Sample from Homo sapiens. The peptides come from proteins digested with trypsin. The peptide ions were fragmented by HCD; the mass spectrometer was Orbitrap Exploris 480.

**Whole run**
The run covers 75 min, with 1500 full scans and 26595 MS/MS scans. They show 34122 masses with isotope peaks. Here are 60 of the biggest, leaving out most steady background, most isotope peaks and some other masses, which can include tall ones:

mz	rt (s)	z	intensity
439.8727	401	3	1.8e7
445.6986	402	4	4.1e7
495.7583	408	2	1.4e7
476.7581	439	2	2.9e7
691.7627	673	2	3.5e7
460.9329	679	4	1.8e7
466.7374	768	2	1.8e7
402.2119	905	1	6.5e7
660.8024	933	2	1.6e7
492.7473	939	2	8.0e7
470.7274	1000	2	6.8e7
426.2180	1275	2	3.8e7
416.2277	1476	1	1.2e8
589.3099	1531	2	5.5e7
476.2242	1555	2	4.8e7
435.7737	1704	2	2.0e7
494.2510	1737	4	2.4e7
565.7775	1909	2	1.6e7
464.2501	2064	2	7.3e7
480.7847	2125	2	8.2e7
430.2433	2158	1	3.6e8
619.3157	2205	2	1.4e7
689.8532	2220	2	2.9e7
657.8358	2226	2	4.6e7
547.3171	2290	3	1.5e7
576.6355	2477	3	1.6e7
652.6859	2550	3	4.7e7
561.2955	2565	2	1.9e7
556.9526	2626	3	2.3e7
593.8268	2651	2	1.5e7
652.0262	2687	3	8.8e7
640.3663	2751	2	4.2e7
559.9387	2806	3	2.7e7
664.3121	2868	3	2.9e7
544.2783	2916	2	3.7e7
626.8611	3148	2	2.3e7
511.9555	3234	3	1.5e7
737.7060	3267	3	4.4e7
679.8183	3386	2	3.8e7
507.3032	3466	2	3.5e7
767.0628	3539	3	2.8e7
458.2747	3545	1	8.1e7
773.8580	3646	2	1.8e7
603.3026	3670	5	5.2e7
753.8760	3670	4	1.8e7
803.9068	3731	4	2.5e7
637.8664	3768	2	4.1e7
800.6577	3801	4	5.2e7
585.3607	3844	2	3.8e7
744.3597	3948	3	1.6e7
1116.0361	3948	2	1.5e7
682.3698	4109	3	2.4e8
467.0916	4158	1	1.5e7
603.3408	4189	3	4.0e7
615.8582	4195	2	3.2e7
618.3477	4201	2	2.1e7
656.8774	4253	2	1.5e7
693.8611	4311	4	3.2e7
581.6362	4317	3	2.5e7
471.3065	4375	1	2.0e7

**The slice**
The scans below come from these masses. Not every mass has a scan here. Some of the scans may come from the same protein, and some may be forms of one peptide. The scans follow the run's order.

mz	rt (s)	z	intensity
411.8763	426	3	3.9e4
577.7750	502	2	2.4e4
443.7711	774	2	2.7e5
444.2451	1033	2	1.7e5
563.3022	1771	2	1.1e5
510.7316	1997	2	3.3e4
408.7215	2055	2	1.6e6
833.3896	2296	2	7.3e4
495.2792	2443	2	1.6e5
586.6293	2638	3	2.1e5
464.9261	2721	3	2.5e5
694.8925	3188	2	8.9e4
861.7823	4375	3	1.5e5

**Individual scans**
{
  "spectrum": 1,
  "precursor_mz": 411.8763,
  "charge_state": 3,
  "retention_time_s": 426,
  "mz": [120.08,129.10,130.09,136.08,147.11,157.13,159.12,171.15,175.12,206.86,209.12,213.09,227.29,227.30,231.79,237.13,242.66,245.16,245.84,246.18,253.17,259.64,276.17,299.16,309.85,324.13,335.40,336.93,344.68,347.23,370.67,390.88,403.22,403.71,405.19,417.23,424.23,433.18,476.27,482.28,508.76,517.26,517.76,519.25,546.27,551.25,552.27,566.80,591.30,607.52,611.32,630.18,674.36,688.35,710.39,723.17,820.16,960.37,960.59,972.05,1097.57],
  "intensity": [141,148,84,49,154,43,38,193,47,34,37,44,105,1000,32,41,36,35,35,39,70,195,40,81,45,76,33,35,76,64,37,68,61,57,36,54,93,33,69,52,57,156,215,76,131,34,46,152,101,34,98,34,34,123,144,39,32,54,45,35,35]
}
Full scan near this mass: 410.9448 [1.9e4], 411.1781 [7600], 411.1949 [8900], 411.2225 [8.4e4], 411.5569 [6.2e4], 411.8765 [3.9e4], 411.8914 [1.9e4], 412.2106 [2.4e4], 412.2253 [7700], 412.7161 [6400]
Peptide candidates:
1) IRM[+15.9949]EPDETVK	0.99
Interpreted peaks: 147.11 (y1), 129.10 (y1-H2O), 546.27 (b4), 688.35 (y6), 591.30 (y5), 130.09 (y1-NH3), 344.68 (y6++), 253.17 (b2-NH3), 476.27 (y4), 347.23 (y3), 417.23 (b3), 246.18 (y2), 209.12 (b3++), 370.67 (b6-H2O++)

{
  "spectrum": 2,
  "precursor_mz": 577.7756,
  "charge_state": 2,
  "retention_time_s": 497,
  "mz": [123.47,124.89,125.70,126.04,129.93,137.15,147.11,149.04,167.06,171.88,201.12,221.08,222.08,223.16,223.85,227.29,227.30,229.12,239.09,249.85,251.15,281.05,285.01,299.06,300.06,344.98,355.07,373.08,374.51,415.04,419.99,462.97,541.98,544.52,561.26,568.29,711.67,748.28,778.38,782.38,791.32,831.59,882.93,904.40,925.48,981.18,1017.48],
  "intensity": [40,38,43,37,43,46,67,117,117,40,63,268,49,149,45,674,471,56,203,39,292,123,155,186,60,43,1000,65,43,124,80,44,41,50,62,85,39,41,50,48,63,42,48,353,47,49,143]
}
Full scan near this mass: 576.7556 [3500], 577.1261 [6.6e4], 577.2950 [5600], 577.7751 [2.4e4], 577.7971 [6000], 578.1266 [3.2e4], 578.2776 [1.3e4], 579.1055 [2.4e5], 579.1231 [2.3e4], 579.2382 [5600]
Peptide candidates:
1) HLLDDNGQDK	0.85
Interpreted peaks: 904.40 (y8), 251.15 (b2), 223.16 (a2), 1017.48 (y9), 147.11 (y1), 791.32 (y7), 561.26 (y5)

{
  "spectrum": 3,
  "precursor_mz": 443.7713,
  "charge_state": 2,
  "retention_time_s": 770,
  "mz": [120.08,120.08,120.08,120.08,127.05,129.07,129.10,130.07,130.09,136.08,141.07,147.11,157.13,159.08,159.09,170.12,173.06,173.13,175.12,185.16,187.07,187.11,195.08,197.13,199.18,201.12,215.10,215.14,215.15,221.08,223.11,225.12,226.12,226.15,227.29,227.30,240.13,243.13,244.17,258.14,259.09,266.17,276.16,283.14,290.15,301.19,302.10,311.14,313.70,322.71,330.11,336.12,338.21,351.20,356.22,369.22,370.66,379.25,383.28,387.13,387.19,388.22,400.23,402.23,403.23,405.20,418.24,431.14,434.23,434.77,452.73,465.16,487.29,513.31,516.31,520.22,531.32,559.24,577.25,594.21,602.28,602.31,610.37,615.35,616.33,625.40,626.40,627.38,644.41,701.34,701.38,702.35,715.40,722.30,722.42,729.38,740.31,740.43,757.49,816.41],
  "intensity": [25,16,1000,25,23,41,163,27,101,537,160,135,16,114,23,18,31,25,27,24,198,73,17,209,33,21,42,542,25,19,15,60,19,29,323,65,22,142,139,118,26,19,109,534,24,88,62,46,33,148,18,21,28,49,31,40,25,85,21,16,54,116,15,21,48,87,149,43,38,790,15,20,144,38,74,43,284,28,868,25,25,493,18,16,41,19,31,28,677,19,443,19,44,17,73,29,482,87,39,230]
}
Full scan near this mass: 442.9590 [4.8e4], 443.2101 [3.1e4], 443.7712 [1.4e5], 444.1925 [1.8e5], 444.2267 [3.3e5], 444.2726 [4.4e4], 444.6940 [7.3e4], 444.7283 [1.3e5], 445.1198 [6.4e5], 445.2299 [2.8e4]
Peptide candidates:
1) EILIRDK	0.99
Interpreted peaks: 434.77 (precursor-H2O++), 644.41 (y5), 215.14 (a2), 531.32 (y4), 129.10 (y1-H2O), 418.24 (y3), 322.71 (y5++), 243.13 (b2), 147.11 (y1), 130.09 (y1-NH3), 740.43 (b6), 379.25 (y6++), 722.42 (b6-H2O), 225.12 (b2-H2O), 757.49 (y6), 513.31 (y4-H2O), 313.70 (y5-H2O++), 356.22 (b3), 626.40 (y5-H2O), 338.21 (b3-H2O), 627.38 (y5-NH3), 383.28 (int LIR), 266.17 (y4++), 625.40 (b5), 400.23 (y3-H2O)
Probable co-eluting peptide: FYGDEEK (2+), giving 276.16 (y2), 311.14 (b2), 405.20 (y3), 520.22 (y4), 577.25 (y5), 740.31 (y6)

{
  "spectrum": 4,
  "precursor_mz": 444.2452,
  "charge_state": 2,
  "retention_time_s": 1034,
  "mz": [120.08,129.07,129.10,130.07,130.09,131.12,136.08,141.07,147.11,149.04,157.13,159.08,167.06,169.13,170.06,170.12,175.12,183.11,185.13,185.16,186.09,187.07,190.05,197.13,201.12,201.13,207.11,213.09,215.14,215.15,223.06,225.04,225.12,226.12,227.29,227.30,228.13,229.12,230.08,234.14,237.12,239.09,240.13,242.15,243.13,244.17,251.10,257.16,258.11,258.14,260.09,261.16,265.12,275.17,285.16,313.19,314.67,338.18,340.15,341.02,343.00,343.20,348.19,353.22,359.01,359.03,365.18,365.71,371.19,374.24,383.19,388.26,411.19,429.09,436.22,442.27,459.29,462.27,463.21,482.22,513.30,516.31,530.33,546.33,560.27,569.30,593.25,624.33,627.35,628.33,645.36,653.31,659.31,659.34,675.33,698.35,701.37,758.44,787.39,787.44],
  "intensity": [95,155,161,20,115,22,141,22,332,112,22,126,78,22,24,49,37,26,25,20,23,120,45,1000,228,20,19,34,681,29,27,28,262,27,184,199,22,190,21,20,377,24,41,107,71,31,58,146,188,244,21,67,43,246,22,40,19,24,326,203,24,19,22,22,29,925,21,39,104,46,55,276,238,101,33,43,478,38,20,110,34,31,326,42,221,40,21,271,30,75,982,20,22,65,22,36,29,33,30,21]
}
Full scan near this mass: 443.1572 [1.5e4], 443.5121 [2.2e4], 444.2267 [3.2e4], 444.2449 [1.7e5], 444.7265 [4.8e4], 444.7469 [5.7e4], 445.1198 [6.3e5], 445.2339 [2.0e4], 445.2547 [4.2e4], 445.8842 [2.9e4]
Peptide candidates:
1) EIDAALQK	0.99
Interpreted peaks: 645.36 (y6), 215.14 (a2), 459.29 (y4), 147.11 (y1), 340.15 (b3-H2O), 530.33 (y5), 388.26 (y3), 225.12 (b2-H2O), 275.17 (y2), 258.14 (y2-NH3), 411.19 (b4-H2O), 201.12 (int ID-CO), 229.12 (int ID), 258.11 (int DAA), 129.10 (y1-H2O), 257.16 (y2-H2O), 159.08 (int DA-CO), 187.07 (int DA), 130.09 (y1-NH3), 482.22 (b5-H2O), 242.15 (int LQ), 371.19 (int IDAA), 628.33 (y6-NH3), 243.13 (b2), 442.27 (y4-NH3), 313.19 (int ALQ), 513.30 (y5-NH3), 758.44 (y7), 627.35 (y6-H2O), 185.13 (int AL), 157.13 (int AL-CO), 314.67 (y6-NH3++)

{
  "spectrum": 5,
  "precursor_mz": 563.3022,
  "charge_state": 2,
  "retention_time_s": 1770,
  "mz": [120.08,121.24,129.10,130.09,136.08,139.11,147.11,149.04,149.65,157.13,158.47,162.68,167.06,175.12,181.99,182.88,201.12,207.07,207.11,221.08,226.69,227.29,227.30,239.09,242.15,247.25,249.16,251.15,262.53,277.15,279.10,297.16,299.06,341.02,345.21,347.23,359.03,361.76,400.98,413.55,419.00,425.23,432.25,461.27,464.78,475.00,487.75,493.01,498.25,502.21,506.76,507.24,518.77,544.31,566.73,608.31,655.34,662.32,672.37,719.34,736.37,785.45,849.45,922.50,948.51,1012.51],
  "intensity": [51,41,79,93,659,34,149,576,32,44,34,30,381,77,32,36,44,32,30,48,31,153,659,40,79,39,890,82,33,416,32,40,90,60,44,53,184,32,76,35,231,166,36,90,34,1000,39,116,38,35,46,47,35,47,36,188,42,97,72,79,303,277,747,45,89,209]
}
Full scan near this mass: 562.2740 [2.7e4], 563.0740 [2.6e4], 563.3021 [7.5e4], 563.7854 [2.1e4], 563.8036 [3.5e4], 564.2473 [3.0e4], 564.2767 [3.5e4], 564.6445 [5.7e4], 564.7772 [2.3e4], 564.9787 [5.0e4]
Peptide candidates:
1) LYLQM[+15.9949]NSLK	0.99
Interpreted peaks: 249.16 (a2), 849.45 (y7), 136.08 (imm Y), 277.15 (b2), 736.37 (y6), 785.45 (y7-CH4SO), 1012.51 (y8), 608.31 (y5), 425.23 (y7++), 147.11 (y1), 130.09 (y1-NH3), 461.27 (y4), 948.51 (y8-CH4SO), 242.15 (int LQ), 129.10 (y1-H2O), 719.34 (y6-NH3), 672.37 (y6-CH4SO), 347.23 (y3), 544.31 (y5-CH4SO), 506.76 (y8++), 201.12 (int SL), 498.25 (y8-NH3++)

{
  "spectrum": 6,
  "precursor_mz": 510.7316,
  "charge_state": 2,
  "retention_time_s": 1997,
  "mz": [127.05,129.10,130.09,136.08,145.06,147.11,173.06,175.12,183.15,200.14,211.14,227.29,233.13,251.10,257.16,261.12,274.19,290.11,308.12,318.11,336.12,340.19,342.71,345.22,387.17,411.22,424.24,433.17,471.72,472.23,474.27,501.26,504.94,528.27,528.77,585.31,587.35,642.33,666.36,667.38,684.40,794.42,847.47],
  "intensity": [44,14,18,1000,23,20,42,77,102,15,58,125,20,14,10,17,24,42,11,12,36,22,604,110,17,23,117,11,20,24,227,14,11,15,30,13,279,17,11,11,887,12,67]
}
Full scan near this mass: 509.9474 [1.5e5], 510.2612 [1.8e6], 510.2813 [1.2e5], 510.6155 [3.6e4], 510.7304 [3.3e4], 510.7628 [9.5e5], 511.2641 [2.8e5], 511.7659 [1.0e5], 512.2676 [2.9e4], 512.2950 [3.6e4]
Peptide candidates: none found
A peptide near this m/z would explain some peaks: GDYPLEAVR (2+), giving 173.06 (b2), 175.12 (y1), 274.19 (y2), 336.12 (b3), 345.22 (y3), 433.17 (b4), 474.27 (y4), 587.35 (y5), 684.40 (y6), 847.47 (y7)

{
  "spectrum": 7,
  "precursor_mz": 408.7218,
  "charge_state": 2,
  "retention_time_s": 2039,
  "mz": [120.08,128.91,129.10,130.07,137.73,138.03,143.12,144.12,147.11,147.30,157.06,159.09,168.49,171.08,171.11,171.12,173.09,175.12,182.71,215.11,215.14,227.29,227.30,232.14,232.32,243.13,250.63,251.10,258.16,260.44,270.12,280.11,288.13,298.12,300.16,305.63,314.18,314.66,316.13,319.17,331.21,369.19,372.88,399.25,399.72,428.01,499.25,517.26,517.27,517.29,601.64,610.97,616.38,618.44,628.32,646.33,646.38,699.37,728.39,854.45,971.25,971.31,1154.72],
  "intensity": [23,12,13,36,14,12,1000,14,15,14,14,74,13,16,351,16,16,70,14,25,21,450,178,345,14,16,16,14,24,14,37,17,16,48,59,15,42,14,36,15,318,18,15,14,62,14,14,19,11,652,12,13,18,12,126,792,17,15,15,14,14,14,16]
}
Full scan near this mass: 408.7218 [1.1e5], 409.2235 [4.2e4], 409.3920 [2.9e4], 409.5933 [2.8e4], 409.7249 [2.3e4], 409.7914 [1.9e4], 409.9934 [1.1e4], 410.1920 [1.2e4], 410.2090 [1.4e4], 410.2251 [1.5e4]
Peptide candidates:
1) GLEWVGR	0.98
Interpreted peaks: 143.12 (a2), 646.33 (y5), 517.29 (y4), 171.11 (b2), 232.14 (y2), 331.21 (y3), 628.32 (y5-H2O), 159.09 (imm W), 175.12 (y1), 399.72 (precursor-H2O++), 300.16 (b3), 298.12 (int EW-H2O), 314.18 (y3-NH3), 316.13 (int EW), 215.11 (y2-NH3), 215.14 (int LE-CO), 288.13 (int EW-CO), 243.13 (int LE), 250.63 (y4-NH3++), 314.66 (y5-H2O++)

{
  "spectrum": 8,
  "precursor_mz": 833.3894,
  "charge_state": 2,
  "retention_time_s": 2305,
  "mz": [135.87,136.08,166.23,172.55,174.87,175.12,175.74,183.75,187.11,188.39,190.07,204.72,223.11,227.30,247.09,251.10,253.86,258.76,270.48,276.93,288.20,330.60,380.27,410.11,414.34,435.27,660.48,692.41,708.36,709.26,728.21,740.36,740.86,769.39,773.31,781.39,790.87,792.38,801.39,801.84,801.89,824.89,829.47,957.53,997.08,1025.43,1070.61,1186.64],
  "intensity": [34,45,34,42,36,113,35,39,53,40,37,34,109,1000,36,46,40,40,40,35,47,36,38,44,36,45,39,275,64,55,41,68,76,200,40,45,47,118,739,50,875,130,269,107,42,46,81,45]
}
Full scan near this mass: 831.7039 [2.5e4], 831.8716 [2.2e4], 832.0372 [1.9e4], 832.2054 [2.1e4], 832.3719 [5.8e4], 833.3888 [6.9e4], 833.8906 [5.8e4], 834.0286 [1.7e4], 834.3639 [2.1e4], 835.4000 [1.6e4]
Peptide candidates:
1) GEM[+15.9949]M[+15.9949]DLQHGSLFLR	0.99
Interpreted peaks: 801.89 (precursor-CH4SO++ isotope), 801.39 (precursor-CH4SO++), 692.41 (y6), 829.47 (y7), 175.12 (y1), 957.53 (y8), 1070.61 (y9), 740.86 (y12++ isotope), 740.36 (y12++), 708.36 (y12-CH4SO++), 709.26 (b6), 288.20 (y2), 435.27 (y3), 410.11 (int M[+15.9949]M[+15.9949]D), 773.31 (b7-CH4SO)

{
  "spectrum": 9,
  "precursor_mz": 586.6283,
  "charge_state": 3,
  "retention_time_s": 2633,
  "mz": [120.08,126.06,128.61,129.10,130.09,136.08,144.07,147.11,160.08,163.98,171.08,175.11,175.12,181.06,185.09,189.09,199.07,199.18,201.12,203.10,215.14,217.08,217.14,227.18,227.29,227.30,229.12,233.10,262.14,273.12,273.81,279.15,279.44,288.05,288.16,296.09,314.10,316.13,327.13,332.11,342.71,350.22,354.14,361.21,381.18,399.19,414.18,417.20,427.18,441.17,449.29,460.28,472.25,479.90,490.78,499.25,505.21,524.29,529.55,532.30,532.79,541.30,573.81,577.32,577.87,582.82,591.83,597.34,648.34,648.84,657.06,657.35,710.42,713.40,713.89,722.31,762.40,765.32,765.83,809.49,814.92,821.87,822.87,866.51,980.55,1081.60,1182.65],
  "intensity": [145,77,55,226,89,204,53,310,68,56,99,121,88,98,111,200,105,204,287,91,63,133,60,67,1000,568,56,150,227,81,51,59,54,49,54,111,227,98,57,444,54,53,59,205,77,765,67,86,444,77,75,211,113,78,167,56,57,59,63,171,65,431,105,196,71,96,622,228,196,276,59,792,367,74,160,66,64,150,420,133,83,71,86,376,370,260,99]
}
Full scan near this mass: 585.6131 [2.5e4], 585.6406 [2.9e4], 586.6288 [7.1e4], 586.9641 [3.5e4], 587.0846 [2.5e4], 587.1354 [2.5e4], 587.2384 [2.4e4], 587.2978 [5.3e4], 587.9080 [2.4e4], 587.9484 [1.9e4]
Peptide candidates:
1) ESDIMTTNGVIHVVDK	0.99
Interpreted peaks: 657.35 (y12++), 591.83 (y11++), 427.18 (b4-H2O), 332.11 (b3), 541.30 (y10++), 866.51 (y8), 980.55 (y9), 710.42 (y6), 147.11 (y1), 201.12 (int DI-CO), 648.84 (y12-NH3++), 1081.60 (y10), 597.34 (y5), 262.14 (y2), 314.10 (b3-H2O), 129.10 (y1-H2O), 460.28 (y4), 361.21 (y3), 189.09 (a2), 648.34 (y12-H2O++), 532.30 (y10-H2O++), 490.78 (y9++), 713.89 (y13++), 233.10 (int MT), 809.49 (y7), 217.08 (b2), 175.11 (int TT-CO), 185.09 (int TT-H2O), 199.07 (b2-H2O), 1182.65 (y11), 582.82 (y11-H2O++), 203.10 (int TT), 130.09 (y1-NH3), 814.92 (y15++), 273.12 (int TNG), 449.29 (int VIHV), 532.79 (y10-NH3++), 762.40 (y14-H2O++), 229.12 (int DI), 350.22 (int VIH)

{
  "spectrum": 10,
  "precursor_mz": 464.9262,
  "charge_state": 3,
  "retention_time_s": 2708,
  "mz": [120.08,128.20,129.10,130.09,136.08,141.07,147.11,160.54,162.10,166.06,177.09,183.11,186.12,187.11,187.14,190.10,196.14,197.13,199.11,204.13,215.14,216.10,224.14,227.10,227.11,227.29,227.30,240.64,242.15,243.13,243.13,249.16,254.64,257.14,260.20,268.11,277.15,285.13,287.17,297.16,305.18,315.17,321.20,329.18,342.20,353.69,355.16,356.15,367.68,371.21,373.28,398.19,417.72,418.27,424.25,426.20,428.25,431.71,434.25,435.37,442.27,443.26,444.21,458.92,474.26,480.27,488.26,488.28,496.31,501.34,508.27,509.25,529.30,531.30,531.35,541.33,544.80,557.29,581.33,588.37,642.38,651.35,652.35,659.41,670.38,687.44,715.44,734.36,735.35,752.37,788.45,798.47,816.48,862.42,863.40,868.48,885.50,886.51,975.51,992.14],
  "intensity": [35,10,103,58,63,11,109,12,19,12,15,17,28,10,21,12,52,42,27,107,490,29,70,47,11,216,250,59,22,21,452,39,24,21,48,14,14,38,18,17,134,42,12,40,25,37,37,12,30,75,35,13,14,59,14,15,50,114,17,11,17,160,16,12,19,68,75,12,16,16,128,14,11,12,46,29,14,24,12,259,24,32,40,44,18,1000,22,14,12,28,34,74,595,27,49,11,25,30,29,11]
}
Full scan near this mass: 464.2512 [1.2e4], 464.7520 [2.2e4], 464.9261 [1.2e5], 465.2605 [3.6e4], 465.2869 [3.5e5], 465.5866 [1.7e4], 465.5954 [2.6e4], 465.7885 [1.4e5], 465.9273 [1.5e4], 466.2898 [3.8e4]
Peptide candidates:
1) KQC[+57.0215]TRVTTLTGK	0.90
Interpreted peaks: 305.18 (y3), 147.11 (y1), 204.13 (y2), 129.10 (y1-H2O), 488.26 (b8++), 418.27 (y4), 130.09 (y1-NH3), 120.08 (b2-H2O++), 975.51 (b8), 186.12 (y2-H2O), 287.17 (y3-H2O), 544.80 (b9++), 458.92 (precursor-H2O+++), 187.11 (y2-NH3)
Probable co-eluting peptide: IEVSQLLK (2+), giving 243.13 (b2), 260.20 (y2), 342.20 (b3), 373.28 (y3), 501.34 (y4), 557.29 (b5), 588.37 (y5), 670.38 (b6), 687.44 (y6), 816.48 (y7)

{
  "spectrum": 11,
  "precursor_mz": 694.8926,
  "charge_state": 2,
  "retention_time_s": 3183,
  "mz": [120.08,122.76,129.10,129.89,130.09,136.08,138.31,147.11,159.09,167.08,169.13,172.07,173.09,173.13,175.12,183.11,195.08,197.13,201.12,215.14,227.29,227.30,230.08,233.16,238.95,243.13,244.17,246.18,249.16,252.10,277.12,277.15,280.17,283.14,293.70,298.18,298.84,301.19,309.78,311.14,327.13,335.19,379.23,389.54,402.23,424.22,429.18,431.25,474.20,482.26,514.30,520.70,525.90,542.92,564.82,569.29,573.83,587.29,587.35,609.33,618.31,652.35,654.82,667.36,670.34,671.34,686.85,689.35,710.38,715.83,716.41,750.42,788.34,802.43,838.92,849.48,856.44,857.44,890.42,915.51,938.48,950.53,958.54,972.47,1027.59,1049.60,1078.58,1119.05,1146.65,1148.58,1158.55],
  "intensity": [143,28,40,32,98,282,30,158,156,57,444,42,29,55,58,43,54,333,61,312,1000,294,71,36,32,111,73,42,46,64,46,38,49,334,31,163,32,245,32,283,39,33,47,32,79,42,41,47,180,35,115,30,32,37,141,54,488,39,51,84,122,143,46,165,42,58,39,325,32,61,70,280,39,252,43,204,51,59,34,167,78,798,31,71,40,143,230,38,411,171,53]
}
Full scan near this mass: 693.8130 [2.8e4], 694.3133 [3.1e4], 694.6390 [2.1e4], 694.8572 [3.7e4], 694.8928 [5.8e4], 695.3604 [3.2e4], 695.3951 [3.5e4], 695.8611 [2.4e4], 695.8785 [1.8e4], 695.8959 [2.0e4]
Peptide candidates:
1) EIPVTVYRPTLT	0.98
Interpreted peaks: 950.53 (y8), 573.83 (y10++), 1146.65 (y10), 215.14 (a2), 136.08 (imm Y), 750.42 (y6), 802.43 (b7), 849.48 (y7), 298.18 (int PVT), 1049.60 (y9), 564.82 (y10-H2O++), 243.13 (b2), 716.41 (int PVTVYR), 587.35 (y5), 280.17 (int PVT-H2O), 431.25 (y4), 958.54 (b8)

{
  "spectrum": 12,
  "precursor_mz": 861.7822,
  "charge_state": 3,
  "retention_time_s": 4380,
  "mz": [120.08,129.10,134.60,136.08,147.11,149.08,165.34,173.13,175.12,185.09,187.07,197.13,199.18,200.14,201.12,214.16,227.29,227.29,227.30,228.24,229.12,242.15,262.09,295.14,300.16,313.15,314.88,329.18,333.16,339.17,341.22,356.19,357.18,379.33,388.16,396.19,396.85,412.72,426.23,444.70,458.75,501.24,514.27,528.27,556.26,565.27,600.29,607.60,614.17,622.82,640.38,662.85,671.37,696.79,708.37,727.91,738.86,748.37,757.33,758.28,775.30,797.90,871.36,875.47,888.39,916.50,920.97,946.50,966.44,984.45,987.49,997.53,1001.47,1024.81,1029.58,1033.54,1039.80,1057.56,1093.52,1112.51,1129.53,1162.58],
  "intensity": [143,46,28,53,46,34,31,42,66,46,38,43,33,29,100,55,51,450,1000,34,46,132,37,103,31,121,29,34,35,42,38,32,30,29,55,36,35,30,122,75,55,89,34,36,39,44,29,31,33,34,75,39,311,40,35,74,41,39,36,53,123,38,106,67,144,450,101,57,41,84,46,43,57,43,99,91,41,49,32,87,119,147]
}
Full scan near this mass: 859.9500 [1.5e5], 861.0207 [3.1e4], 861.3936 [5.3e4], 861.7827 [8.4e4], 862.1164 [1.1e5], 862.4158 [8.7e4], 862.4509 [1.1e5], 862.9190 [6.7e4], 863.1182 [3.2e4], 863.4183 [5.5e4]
Peptide candidates:
1) LNM[+15.9949]DGNNLIQIPSQLPSTLEELK	0.90
Interpreted peaks: 916.50 (y8), 671.37 (y12++), 888.39 (b8), 775.30 (b7), 426.23 (int QIPS), 313.15 (int PSQ), 1129.53 (b10), 871.36 (b8-NH3), 295.14 (int PSQ-H2O), 1029.58 (y9), 1112.51 (b10-NH3), 984.45 (b9-NH3), 727.91 (y13++), 1001.47 (b9), 458.75 (y8++), 758.28 (b7-NH3), 129.10 (y1-H2O), 147.11 (y1), 662.85 (y12-NH3++), 341.22 (int NLI), 528.27 (int PSTLE), 329.18 (int SQL), 200.14 (a2)

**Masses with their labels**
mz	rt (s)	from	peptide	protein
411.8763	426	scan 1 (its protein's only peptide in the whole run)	IRM[+15.9949]EPDETVK	RAD23A (rests on one peptide)
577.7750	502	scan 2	HLLDDNGQDK	CAST
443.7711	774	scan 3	EILIRDK	POSTN
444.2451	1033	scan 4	EIDAALQK	NEXN
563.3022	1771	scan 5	LYLQM[+15.9949]NSLK	IGHV3-72 (or a close relative)
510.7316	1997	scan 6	not assigned	-
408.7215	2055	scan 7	GLEWVGR	IGHV3-72 (or a close relative)
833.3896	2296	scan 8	GEM[+15.9949]M[+15.9949]DLQHGSLFLR	LDHA
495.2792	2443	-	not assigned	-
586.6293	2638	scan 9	ESDIMTTNGVIHVVDK	POSTN
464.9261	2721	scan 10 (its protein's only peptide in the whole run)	KQC[+57.0215]TRVTTLTGK	DUSP19 (rests on one peptide)
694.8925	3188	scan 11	EIPVTVYRPTLT	a variant or close relative of POSTN
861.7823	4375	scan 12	LNM[+15.9949]DGNNLIQIPSQLPSTLEELK	ECM2

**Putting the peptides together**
- Scans 3, 9 and 11: 3 peptides of Periostin (POSTN, Q15063) or of its close relatives.
- Scans 5 and 7: 2 peptides of Immunoglobulin heavy variable 3-72 (IGHV3-72, A0A0B4J1Y9). These scans cover residues 63-69 and 100-108 of its 119 residues. Each could also come from a close relative.